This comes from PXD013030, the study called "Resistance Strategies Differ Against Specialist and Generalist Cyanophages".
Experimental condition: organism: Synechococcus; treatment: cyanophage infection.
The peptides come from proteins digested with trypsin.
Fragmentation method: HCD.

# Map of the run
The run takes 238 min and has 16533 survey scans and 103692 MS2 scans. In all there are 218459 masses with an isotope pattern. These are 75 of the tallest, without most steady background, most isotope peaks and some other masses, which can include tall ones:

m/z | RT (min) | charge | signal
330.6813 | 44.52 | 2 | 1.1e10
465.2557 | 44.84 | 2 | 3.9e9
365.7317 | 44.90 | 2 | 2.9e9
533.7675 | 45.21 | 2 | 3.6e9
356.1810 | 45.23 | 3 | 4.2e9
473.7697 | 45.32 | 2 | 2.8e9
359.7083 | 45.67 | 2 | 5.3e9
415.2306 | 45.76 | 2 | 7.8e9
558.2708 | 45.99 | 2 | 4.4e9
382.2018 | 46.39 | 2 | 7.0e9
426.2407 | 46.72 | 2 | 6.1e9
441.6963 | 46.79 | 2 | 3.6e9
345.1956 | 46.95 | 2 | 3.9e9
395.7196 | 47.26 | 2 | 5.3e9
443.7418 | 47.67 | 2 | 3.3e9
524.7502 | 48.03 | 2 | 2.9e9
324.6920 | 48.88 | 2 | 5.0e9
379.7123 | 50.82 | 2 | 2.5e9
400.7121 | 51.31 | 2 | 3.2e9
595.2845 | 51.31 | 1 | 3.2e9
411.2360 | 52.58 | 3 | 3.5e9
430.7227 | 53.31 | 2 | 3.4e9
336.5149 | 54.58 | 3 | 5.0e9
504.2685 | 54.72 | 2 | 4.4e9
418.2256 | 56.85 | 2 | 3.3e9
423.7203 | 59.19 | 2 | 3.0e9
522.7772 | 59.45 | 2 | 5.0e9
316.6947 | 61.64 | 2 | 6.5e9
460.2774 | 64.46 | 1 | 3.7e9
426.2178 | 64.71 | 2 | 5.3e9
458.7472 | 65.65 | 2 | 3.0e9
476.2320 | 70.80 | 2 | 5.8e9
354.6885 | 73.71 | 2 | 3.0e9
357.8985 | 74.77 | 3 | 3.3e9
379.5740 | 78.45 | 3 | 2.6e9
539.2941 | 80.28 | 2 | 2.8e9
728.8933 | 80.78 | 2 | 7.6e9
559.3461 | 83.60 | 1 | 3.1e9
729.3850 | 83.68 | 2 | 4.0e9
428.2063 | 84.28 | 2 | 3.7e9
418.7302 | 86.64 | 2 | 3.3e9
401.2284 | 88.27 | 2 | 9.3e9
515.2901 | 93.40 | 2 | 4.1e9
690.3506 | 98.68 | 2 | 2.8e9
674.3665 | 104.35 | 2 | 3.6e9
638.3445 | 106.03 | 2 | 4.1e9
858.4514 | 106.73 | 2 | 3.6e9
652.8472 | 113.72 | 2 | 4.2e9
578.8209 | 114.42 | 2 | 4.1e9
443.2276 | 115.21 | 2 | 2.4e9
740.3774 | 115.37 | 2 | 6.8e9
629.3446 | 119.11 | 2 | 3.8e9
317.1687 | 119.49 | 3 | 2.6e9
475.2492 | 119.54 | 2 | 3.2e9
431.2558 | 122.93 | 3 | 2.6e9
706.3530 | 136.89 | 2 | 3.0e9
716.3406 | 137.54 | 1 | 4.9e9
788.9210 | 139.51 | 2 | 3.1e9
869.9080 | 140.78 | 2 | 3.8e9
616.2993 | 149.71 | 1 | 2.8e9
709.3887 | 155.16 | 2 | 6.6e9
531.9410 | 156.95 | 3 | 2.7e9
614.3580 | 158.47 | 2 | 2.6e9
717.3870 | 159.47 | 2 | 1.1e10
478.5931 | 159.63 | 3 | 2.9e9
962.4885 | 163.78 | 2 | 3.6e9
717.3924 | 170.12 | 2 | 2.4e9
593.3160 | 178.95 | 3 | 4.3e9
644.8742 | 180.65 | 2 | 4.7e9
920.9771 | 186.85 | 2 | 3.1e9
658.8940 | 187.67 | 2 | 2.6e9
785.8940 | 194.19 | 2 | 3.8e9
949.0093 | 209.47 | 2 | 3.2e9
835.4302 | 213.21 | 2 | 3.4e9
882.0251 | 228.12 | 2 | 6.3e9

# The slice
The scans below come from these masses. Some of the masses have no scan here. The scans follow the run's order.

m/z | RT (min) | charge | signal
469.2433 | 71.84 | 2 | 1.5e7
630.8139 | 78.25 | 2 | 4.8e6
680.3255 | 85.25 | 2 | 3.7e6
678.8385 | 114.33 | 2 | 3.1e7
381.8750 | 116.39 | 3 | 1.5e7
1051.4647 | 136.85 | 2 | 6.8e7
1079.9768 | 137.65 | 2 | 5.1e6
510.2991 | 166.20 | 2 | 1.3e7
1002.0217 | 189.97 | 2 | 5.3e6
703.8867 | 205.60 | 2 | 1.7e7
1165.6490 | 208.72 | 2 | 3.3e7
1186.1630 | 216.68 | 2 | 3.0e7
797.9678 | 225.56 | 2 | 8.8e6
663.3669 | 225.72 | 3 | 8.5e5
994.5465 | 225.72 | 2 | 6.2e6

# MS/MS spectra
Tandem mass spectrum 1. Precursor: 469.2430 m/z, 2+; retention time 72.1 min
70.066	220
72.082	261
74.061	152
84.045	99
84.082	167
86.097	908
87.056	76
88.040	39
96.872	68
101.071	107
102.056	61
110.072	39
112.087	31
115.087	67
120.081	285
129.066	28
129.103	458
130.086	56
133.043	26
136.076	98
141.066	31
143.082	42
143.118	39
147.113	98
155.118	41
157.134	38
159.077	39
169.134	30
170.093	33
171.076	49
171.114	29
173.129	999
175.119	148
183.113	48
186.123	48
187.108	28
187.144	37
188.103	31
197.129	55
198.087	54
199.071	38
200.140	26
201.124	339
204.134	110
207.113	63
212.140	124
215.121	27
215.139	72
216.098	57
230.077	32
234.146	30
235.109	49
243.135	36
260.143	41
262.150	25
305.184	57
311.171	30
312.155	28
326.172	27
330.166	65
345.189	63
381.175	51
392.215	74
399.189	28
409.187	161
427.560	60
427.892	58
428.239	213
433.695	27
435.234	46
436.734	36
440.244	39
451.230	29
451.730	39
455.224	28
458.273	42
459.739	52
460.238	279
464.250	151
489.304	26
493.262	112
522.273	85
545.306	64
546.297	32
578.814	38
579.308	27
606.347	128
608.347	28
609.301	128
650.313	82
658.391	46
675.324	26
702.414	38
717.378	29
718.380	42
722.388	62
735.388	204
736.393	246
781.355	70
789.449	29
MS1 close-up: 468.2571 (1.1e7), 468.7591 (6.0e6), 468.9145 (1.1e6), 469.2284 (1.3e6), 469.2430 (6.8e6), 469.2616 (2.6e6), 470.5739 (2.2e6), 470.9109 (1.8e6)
Likeliest peptide: QSLSISM(ox)R (prob. 0.99)
Labelled peaks:
84.045 imm(Q-NH3)
86.097 imm(L/I)
101.071 a1
112.087 imm(R-NH3)
175.119 y1
188.103 a2
198.087 b2-H2O
199.071 b2-NH3
216.098 b2
311.171 b3-H2O
312.155 b3-NH3
345.189 y3-CH4SO
399.189 b4-NH3
409.187 y3
458.273 y4-CH4SO
460.238 p-H2O++
522.273 y4
545.306 y5-CH4SO
609.301 y5
658.391 y6-CH4SO
722.388 y6

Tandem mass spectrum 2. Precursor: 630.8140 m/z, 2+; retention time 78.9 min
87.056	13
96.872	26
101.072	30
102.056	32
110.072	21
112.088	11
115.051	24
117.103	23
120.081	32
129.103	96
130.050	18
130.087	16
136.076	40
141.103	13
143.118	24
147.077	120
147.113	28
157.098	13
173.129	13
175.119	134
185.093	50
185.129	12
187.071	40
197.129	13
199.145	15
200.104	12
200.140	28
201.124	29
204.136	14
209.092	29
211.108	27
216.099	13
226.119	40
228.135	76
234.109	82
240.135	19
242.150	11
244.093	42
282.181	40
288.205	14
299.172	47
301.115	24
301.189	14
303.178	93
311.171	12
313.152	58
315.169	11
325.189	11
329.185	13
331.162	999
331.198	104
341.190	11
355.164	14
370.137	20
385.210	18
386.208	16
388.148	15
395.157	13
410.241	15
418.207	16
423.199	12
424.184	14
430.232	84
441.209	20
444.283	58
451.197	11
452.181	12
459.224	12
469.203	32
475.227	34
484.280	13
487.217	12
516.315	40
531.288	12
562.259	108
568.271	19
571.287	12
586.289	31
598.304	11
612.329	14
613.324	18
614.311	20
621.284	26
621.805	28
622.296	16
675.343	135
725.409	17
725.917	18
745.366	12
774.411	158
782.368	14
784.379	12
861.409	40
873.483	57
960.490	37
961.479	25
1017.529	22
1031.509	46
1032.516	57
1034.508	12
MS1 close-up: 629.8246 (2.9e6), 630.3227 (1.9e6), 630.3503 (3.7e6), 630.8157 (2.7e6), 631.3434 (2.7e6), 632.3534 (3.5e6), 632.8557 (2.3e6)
Likeliest peptide: GGEGSVVLSGDQR (prob. 0.99)
Labelled peaks:
87.056 a2
101.072 imm(Q)
102.056 imm(E)
112.088 imm(R-NH3)
115.051 b2
175.119 y1
216.099 a3
244.093 b3
301.115 b4
303.178 y2
370.137 b5-H2O
388.148 b5
418.207 y3
459.224 a6
469.203 b6-H2O
475.227 y4
487.217 b6
562.259 y5
568.271 b7-H2O
586.289 b7
621.805 p-H2O++
622.296 p-NH3++
675.343 y6
774.411 y7
873.483 y8
1017.529 y10

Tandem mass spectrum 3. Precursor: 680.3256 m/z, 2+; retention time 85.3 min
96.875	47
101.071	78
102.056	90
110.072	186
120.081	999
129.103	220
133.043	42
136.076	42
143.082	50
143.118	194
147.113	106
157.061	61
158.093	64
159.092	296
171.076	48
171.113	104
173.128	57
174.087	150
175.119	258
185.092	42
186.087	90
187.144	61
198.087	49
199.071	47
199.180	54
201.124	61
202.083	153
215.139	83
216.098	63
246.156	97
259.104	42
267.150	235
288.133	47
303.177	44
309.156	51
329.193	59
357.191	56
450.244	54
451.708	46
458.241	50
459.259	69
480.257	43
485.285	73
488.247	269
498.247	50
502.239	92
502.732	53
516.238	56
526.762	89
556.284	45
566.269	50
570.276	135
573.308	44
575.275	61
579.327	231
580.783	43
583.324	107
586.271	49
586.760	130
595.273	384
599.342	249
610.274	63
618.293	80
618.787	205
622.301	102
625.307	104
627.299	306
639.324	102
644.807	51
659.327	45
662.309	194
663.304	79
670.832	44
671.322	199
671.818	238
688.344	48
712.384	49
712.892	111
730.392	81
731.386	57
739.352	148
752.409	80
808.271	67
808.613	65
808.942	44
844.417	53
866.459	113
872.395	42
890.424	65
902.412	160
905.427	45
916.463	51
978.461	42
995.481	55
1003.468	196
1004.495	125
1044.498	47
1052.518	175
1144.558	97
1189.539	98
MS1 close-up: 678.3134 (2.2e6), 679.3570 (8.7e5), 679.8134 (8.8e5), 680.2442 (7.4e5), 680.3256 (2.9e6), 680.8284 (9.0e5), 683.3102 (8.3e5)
Likeliest peptide: AVWTYNHPSER (prob. 0.99)
Labelled peaks:
102.056 imm(E)
110.072 imm(H)
136.076 imm(Y)
143.118 a2
158.093 y1-NH3
159.092 imm(W)
171.113 b2
175.119 y1
329.193 a3
357.191 b3
451.708 y7++
458.241 b4
488.247 y4
502.239 y8++
586.271 y9-H2O++
586.760 y9-NH3++
595.273 y9++
625.307 y5
644.807 y10++
671.322 p-H2O++
671.818 p-NH3++
739.352 y6
872.395 b7
902.412 y7
1003.468 y8
1189.539 y9

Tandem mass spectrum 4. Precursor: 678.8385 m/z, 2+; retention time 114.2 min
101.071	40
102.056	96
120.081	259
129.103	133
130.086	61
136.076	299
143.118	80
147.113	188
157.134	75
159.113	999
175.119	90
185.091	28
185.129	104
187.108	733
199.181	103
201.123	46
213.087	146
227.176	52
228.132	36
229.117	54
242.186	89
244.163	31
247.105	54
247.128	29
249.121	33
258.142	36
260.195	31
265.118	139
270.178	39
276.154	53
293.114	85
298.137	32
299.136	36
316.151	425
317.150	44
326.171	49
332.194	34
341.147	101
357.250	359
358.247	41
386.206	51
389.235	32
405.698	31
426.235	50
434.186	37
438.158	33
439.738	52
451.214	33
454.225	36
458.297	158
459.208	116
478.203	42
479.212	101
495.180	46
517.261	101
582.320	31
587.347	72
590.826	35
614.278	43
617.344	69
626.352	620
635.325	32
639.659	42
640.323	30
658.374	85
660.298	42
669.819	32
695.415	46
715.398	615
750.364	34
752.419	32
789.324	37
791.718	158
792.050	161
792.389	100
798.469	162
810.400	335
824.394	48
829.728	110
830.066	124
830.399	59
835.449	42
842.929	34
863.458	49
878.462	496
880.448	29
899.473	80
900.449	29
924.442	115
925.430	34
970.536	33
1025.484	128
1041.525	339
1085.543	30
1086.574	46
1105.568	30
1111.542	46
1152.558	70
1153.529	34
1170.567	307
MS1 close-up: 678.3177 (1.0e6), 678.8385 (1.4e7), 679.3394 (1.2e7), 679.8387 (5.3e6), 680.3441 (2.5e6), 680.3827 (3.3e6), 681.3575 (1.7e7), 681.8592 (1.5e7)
Likeliest peptide: SVEYYGAETPLK (prob. 0.99)
Labelled peaks:
102.056 imm(E)
129.103 y1-H2O
130.086 y1-NH3
136.076 imm(Y)
147.113 y1
159.113 a2
187.108 b2
201.123 int VE-CO
229.117 int VE
242.186 y2-H2O
260.195 y2
265.118 int EY-CO
293.114 int EY
298.137 b3-H2O
316.151 b3
357.250 y3
439.738 y8++
458.297 y4
479.212 b4
635.325 y11++
658.374 y6
715.398 y7
878.462 y8
1041.525 y9
1152.558 y10-H2O
1170.567 y10

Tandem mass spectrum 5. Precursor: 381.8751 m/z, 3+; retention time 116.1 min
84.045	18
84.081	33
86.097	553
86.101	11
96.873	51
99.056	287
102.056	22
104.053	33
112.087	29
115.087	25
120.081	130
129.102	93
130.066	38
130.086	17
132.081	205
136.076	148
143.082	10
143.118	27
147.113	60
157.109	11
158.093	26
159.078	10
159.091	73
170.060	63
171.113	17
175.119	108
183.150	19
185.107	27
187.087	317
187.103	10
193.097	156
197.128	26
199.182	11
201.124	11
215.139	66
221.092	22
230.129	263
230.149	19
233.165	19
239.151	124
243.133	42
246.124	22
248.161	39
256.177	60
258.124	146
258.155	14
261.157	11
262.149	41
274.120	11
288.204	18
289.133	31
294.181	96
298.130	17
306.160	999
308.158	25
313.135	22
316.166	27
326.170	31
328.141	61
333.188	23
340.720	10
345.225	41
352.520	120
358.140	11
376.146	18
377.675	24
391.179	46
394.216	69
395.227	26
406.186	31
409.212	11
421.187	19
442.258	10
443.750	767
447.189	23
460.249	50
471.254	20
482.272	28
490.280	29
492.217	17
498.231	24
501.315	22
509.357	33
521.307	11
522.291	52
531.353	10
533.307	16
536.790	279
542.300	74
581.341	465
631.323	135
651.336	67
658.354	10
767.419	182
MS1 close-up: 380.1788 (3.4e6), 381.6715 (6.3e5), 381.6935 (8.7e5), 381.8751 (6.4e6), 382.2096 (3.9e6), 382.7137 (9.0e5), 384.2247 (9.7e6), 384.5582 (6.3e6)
Likeliest peptide: AWVRPLDMR (prob. 0.99)
Labelled peaks:
86.097 imm(L/I)
104.053 imm(M)
112.087 imm(R-NH3)
157.109 y1-H2O
158.093 y1-NH3
159.091 imm(W)
175.119 y1
230.129 a2
256.177 int VR
258.124 b2
289.133 y2-NH3
306.160 y2
316.166 y5++
326.170 int PLD
394.216 y6++
421.187 y3
442.258 int WVR
443.750 y7++
482.272 int RPLD
536.790 y8++
631.323 y5

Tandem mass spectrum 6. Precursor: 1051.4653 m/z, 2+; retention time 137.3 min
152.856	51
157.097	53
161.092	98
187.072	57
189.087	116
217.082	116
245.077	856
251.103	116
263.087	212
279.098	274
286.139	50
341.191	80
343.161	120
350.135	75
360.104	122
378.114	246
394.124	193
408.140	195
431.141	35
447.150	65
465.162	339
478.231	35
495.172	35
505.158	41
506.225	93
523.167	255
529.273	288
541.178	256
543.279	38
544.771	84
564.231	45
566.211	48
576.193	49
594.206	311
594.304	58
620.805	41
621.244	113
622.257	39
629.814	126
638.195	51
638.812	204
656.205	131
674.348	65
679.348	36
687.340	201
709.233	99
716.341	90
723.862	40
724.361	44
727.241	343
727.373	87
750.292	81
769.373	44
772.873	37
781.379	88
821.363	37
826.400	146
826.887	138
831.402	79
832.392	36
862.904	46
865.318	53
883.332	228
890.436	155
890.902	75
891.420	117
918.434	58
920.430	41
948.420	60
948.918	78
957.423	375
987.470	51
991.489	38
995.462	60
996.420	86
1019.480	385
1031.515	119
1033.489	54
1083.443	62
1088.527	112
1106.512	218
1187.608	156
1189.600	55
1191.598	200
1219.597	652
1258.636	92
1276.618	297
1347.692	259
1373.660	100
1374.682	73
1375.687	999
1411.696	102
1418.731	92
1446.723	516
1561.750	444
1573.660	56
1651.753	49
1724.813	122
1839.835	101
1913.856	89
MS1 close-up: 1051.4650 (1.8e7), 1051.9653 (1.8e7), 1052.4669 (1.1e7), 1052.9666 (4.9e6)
Likeliest peptide: STPSRPTYESLGVADYDED (prob. 0.99)
Labelled peaks:
157.097 int GV
161.092 a2
187.072 int AD
189.087 b2
217.082 int ES
245.077 y2-H2O
251.103 int DY-CO
263.087 y2
279.098 int DY
286.139 b3
341.191 int PSR
343.161 int GVAD
350.135 int ADY
360.104 y3-H2O
378.114 y3
394.124 int DYD
408.140 int YDE
465.162 int ADYD
523.167 y4-H2O
529.273 b5
541.178 y4
638.195 y5-H2O
638.812 b12++
656.205 y5
679.348 b13-H2O++
709.233 y6-H2O
723.862 b14++
724.361 b14++ iso1
727.241 y6
727.373 b7
781.379 b15++
862.904 b16++
865.318 y8-H2O
883.332 y8
890.436 b8
920.430 b17++
948.420 y17-H2O++
948.918 y17-NH3++
957.423 y17++
991.489 a9
996.420 y9
1019.480 b9
1083.443 y10
1106.512 b10
1191.598 a11
1219.597 b11
1276.618 b12
1347.692 a13
1375.687 b13
1418.731 a14
1446.723 b14
1561.750 b15
1573.660 y14
1724.813 b16
1839.835 b17
1913.856 y17

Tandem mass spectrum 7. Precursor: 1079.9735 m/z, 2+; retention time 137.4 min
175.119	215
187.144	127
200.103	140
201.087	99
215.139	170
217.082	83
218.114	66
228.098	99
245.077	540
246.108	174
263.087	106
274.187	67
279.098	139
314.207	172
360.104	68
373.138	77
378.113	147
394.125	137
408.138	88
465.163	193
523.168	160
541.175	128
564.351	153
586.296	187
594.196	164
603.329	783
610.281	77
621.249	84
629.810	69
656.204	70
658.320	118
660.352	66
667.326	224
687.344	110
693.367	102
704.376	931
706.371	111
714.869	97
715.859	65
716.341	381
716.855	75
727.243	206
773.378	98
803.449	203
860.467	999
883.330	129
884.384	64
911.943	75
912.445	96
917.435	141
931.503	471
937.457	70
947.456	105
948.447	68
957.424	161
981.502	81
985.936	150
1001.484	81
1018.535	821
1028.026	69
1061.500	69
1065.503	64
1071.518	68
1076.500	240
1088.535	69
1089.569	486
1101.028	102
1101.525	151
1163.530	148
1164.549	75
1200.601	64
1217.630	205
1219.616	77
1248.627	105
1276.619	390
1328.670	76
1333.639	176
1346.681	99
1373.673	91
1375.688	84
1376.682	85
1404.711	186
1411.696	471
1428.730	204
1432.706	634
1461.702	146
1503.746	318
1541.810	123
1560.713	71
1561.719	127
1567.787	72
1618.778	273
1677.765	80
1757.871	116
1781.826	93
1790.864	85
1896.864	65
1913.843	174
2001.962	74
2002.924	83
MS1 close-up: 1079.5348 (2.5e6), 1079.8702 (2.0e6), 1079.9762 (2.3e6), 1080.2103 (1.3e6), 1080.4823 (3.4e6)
Likeliest peptide: (cam)-STPSRPTYESLGVADYDED (prob. 0.50)
Labelled peaks:
218.114 a2
228.098 b2-H2O
245.077 y2-H2O
246.108 b2
263.087 y2
360.104 y3-H2O
378.113 y3
394.125 int DYD
408.138 int YDE
465.163 int ADYD
523.168 y4-H2O
541.175 y4
586.296 b5
629.810 b11-H2O++
656.204 y5
658.320 b12-H2O++
667.326 b12++
716.855 b13++
727.243 y6
883.330 y8
947.456 b8
957.424 y17++
1076.500 b9
1163.530 b10
1248.627 a11
1276.619 b11
1333.639 b12
1404.711 a13
1432.706 b13
1503.746 b14
1618.778 b15
1781.826 b16
1896.864 b17
1913.843 y17

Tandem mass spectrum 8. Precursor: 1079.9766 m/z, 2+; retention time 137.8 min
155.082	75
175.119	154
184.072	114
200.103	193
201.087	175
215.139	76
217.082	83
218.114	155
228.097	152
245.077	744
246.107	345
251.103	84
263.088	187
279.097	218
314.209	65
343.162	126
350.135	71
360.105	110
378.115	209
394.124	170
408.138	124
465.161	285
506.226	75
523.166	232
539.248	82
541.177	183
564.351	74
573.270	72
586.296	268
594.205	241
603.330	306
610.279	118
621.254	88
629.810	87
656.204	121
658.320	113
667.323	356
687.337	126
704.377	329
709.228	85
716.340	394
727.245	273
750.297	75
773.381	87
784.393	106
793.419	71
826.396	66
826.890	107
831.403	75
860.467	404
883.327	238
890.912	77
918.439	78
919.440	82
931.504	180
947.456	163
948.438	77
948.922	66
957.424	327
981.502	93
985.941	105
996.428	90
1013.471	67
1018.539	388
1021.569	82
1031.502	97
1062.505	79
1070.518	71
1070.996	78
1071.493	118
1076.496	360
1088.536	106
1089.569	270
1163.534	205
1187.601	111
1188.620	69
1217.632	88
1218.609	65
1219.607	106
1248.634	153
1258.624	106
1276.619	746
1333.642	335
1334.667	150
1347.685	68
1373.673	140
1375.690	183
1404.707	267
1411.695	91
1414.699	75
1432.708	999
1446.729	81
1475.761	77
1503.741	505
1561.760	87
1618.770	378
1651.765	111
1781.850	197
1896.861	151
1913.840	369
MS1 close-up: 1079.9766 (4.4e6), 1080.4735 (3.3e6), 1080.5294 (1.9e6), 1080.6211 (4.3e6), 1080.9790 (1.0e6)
Against scan 6, the neutral mass is about 57.02 Da heavier. Recurring here: that scan's y3, y4, y5, y6, y8, y9, y17 and y17++. Moved by the same mass: that scan's b2 to 246.107, b3 to 343.162, b5 to 586.296, b7 to 784.393, b8 to 947.456.
Likeliest peptide: (cam)-STPSRPTYESLGVADYDED (prob. 0.60)
Labelled peaks:
217.082 int ES
218.114 a2
228.097 b2-H2O
245.077 y2-H2O
246.107 b2
251.103 int DY-CO
263.088 y2
279.097 int DY
343.162 b3
350.135 int ADY
360.105 y3-H2O
378.115 y3
394.124 int DYD
408.138 int YDE
465.161 int ADYD
523.166 y4-H2O
541.177 y4
573.270 b10-H2O++
586.296 b5
629.810 b11-H2O++
656.204 y5
658.320 b12-H2O++
667.323 b12++
709.228 y6-H2O
727.245 y6
784.393 b7
883.327 y8
947.456 b8
957.424 y17++
996.428 y9
1076.496 b9
1163.534 b10
1276.619 b11
1333.642 b12
1404.707 a13
1414.699 b13-H2O
1432.708 b13
1503.741 b14
1618.770 b15
1781.850 b16
1896.861 b17
1913.840 y17

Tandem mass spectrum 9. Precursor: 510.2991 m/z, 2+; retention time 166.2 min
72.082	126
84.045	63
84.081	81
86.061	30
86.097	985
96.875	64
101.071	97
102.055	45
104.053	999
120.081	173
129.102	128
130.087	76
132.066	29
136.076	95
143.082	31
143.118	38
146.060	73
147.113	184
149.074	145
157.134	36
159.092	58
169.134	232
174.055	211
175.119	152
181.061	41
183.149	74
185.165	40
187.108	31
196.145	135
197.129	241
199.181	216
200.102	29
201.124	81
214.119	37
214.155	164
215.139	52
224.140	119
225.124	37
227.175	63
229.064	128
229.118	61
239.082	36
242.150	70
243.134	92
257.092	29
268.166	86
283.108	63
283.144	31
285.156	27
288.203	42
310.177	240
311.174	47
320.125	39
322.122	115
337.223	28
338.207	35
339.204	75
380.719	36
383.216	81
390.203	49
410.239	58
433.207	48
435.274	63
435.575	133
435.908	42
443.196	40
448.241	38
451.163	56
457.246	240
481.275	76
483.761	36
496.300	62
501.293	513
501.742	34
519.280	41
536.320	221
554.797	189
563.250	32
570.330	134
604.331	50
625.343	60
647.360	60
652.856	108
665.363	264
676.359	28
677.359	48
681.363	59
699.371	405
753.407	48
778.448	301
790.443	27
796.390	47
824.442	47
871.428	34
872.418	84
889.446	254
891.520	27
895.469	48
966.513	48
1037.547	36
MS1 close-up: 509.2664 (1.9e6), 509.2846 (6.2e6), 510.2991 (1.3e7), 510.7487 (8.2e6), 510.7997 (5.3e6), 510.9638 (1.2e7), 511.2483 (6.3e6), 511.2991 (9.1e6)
Likeliest peptide: QLLETFLR (prob. 0.99)
Labelled peaks:
84.045 imm(E-H2O)
86.097 imm(L/I)
101.071 a1
102.055 imm(E)
120.081 imm(F)
175.119 y1
214.155 a2
224.140 b2-H2O
225.124 b2-NH3
242.150 b2
288.203 y2
337.223 b3-H2O
338.207 b3-NH3
380.719 y6-H2O++
435.274 y3
501.293 p-H2O++
536.320 y4
665.363 y5
778.448 y6
Probable second peptide in the scan: LLPVAAAAAQELAHR, 3+, precursor 510.96. Ions: b2 227.175, y3 383.216, y4 496.300, y5 625.343, y7 824.442, y9 966.513, y10 1037.547

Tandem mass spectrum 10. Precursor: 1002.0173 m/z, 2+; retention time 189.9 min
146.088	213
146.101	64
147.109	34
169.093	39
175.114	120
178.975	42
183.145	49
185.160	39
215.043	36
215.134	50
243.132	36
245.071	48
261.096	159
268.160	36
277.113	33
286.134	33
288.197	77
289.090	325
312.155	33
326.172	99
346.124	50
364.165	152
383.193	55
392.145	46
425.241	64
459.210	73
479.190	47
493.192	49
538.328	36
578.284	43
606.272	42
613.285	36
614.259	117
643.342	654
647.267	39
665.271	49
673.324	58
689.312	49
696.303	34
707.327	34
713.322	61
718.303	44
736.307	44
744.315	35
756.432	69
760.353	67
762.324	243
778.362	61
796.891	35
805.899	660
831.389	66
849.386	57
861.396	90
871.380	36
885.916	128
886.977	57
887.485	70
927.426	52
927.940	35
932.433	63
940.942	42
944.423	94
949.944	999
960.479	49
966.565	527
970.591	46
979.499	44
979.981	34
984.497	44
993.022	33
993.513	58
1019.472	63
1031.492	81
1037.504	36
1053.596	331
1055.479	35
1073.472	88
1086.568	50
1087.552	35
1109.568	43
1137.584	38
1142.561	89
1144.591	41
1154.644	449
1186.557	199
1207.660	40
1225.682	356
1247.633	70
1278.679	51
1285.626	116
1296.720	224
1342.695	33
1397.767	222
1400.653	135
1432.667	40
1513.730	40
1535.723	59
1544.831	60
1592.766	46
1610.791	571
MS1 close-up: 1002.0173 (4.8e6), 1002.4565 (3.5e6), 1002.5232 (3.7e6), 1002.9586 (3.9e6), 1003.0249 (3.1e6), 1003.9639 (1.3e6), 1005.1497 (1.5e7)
Likeliest peptide: LTDEFTAATSPLLPEEIR (prob. 0.99)
Labelled peaks:
312.155 b3-H2O
346.124 int TDE
392.145 int DEF
459.210 b4
493.192 int TDEF
578.284 a5
606.272 b5
643.342 y5
689.312 b6-H2O
707.327 b6
756.432 y6
760.353 b7-H2O
778.362 b7
831.389 b8-H2O
932.433 b9-H2O
966.565 y8
993.022 p-H2O++
993.513 p-NH3++
1019.472 b10-H2O
1053.596 y9
1154.644 y10
1207.660 y11-H2O
1225.682 y11
1296.720 y12
1342.695 b13-H2O
1397.767 y13
1544.831 y14

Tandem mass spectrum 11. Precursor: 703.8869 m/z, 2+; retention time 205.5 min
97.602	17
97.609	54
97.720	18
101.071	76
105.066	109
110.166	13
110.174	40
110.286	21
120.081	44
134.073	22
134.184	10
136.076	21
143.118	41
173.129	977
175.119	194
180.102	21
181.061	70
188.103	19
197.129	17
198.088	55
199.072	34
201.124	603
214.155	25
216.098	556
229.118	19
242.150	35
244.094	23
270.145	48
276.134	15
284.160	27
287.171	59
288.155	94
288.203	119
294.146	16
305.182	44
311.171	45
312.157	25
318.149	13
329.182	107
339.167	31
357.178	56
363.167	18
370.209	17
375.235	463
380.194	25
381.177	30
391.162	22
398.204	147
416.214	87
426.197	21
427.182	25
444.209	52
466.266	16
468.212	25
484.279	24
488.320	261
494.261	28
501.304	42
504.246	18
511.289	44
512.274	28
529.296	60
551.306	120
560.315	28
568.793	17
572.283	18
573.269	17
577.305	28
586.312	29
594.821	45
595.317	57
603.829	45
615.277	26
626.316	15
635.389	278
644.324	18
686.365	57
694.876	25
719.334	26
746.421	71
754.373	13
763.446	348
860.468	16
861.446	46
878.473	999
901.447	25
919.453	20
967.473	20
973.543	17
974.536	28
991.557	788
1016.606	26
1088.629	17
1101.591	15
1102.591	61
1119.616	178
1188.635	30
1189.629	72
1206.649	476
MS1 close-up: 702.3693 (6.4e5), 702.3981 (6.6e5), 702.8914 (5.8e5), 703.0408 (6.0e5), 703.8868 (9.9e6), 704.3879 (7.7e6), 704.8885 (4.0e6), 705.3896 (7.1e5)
Likeliest peptide: SLSQLDQFLSLR (prob. 0.99)
Labelled peaks:
101.071 imm(Q)
120.081 imm(F)
173.129 a2
175.119 y1
188.103 int SQ-CO
198.088 int SQ-H2O
201.124 b2
214.155 int QL-CO
216.098 int SQ
229.118 int LD
242.150 int QL
244.094 int DQ
270.145 b3-H2O
276.134 int QF
288.155 b3
288.203 y2
311.171 int LSQ-H2O
329.182 int LSQ
357.178 int QLD
375.235 y3
391.162 int DQF
398.204 b4-H2O
416.214 b4
444.209 int SQLD
488.320 y4
501.304 a5
504.246 int LDQF
511.289 b5-H2O
512.274 b5-NH3
529.296 b5
551.306 y9-H2O++
560.315 y9++
594.821 y10-H2O++
595.317 y10-NH3++
603.829 y10++
626.316 b6-H2O
635.389 y5
644.324 b6
694.876 p-H2O++
746.421 y6-NH3
754.373 b7-H2O
763.446 y6
860.468 y7-H2O
861.446 y7-NH3
878.473 y7
901.447 b8-H2O
919.453 b8
973.543 y8-H2O
974.536 y8-NH3
991.557 y8
1102.591 y9-NH3
1119.616 y9
1188.635 y10-H2O
1189.629 y10-NH3
1206.649 y10

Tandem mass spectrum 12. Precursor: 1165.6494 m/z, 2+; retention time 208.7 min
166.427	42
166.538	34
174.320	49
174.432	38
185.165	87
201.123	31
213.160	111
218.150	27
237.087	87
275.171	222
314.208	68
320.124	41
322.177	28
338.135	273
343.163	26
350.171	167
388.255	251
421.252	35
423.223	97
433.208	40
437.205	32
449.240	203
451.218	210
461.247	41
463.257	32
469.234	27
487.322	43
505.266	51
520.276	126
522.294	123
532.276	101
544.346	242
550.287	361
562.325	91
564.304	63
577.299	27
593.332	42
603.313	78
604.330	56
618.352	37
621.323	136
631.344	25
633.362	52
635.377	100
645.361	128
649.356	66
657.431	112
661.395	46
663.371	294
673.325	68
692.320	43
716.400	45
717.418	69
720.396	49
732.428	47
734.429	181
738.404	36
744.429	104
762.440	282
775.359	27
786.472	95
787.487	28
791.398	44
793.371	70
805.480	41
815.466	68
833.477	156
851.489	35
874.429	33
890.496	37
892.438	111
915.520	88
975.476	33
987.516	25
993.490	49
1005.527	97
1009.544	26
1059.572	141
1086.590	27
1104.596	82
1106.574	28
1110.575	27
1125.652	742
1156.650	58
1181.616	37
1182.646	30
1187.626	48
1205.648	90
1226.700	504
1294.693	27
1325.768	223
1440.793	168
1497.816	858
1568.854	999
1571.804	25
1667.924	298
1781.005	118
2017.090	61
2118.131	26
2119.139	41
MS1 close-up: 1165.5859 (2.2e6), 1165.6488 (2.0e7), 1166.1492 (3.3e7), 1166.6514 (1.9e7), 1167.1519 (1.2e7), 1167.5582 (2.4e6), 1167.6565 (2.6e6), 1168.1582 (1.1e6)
Likeliest peptide: unknown

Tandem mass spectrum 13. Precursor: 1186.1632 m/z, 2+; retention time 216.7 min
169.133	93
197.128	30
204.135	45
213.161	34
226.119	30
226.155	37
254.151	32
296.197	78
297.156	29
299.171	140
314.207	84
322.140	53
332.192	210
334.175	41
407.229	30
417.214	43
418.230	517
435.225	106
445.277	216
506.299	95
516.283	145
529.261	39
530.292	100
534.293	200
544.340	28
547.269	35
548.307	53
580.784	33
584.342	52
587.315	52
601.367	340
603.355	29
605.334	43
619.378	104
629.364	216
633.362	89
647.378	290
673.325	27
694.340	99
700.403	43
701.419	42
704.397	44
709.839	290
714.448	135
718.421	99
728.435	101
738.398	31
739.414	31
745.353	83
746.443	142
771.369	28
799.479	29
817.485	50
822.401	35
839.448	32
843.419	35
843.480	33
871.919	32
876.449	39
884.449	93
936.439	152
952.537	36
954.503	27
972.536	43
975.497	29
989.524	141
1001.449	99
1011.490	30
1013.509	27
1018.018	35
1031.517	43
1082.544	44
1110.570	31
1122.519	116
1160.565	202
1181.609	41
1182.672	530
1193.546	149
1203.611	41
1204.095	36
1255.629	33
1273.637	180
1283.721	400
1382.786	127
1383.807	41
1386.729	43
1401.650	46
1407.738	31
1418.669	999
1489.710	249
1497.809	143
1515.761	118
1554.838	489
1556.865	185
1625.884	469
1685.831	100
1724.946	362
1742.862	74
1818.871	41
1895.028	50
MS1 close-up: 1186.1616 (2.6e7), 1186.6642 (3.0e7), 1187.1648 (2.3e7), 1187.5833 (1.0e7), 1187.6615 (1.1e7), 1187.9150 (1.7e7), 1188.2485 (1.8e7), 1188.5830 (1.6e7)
Likeliest peptide: unassigned

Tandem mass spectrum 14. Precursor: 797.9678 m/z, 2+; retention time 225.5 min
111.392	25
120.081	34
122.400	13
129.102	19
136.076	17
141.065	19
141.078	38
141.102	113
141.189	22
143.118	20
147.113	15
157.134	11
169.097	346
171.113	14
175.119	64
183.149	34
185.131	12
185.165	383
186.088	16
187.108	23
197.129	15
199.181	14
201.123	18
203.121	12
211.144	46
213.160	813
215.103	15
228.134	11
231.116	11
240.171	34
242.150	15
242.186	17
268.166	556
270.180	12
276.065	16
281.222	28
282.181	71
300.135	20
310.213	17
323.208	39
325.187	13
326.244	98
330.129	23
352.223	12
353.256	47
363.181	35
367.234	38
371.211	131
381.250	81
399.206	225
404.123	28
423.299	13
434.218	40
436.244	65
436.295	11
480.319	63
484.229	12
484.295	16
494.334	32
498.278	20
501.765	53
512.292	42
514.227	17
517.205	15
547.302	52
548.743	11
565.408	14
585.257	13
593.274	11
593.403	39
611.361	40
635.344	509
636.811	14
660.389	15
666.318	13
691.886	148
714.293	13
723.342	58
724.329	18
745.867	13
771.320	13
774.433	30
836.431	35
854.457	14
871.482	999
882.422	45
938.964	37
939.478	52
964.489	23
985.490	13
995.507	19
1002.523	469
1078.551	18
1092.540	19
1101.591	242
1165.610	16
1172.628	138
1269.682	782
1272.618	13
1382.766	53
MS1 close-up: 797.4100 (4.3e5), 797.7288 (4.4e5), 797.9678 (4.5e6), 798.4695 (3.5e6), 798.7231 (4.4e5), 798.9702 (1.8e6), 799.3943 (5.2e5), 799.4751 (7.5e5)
Likeliest peptide: VILPAVMPNILAGMR (prob. 0.99)
Labelled peaks:
141.102 int PA-CO
143.118 int AV-CO
169.097 int PA
171.113 int AV
175.119 y1
183.149 int LP-CO
185.165 a2
203.121 int VM-CO
211.144 int LP
213.160 b2
228.134 int NI
231.116 int VM
242.150 int LAG
268.166 int PAV
282.181 int LPA
325.187 int PNI
326.244 b3
363.181 y3
381.250 int LPAV
399.206 int PAVM
423.299 b4
434.218 y4
436.244 y8++
494.334 b5
501.765 y9++
547.302 y5
565.408 a6
593.403 b6
635.344 y12++
660.389 y6
691.886 y13++
774.433 y7
854.457 y8-NH3
871.482 y8
985.490 y9-NH3
1002.523 y9
1101.591 y10
1172.628 y11
1269.682 y12
1382.766 y13

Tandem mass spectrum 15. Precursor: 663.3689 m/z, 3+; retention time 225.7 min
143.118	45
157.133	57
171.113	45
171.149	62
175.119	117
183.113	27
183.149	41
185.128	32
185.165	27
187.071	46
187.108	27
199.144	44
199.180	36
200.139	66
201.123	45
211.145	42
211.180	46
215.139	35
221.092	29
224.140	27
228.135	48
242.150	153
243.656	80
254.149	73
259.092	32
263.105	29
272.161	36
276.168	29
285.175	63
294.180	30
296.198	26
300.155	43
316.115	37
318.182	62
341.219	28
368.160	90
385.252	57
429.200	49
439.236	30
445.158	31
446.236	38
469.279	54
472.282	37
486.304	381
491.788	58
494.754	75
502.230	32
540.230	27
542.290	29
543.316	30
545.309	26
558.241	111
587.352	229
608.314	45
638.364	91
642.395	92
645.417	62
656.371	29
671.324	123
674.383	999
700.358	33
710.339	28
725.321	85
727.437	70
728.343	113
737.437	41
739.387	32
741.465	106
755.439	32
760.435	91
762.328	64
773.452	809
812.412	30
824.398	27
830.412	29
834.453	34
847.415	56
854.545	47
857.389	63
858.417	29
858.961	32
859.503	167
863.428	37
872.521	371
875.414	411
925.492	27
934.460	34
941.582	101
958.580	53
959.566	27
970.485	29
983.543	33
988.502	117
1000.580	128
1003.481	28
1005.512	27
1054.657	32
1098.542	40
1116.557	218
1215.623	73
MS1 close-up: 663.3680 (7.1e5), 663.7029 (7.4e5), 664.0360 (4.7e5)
Likeliest peptide: IGEEELGFLQVVSTPLTR (prob. 0.90)
Labelled peaks:
143.118 a2
171.113 b2
171.149 int VV-CO
175.119 y1
183.149 int PL-CO
187.071 int GE
187.108 int VS
199.144 int VV
200.139 int QV-CO
211.145 int PL
215.139 int LT
228.135 int QV
242.150 int LQ
243.656 y4++
259.092 int EE
272.161 a3
276.168 y2
285.175 y5-H2O++
294.180 y5++
300.155 b3
316.115 int GEE
318.182 int LGF
341.219 int LQV
429.200 b4
445.158 int GEEE
469.279 y4-NH3
486.304 y4
491.788 y9-H2O++
540.230 b5-H2O
558.241 b5
587.352 y5
656.371 y6-H2O
671.324 b6
674.383 y6
710.339 b7-H2O
728.343 b7
755.439 y7-H2O
773.452 y7
847.415 a8
872.521 y8
875.414 b8
970.485 b9-H2O
988.502 b9
1000.580 y9
1098.542 b10-H2O
1116.557 b10
1215.623 b11

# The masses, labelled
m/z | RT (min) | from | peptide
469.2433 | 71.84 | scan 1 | QSLSISM(ox)R
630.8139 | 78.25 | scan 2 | GGEGSVVLSGDQR
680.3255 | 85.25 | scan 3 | AVWTYNHPSER
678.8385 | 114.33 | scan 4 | SVEYYGAETPLK
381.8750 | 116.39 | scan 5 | AWVRPLDMR
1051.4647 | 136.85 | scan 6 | STPSRPTYESLGVADYDED
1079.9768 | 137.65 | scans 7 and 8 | (cam)-STPSRPTYESLGVADYDED (uncertain)
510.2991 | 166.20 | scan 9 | QLLETFLR
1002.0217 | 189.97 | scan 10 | LTDEFTAATSPLLPEEIR
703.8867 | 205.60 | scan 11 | SLSQLDQFLSLR
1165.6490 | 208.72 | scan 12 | not assigned
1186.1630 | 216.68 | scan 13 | not assigned
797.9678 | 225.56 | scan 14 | VILPAVMPNILAGMR
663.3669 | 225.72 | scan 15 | IGEEELGFLQVVSTPLTR
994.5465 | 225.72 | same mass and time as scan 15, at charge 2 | IGEEELGFLQVVSTPLTR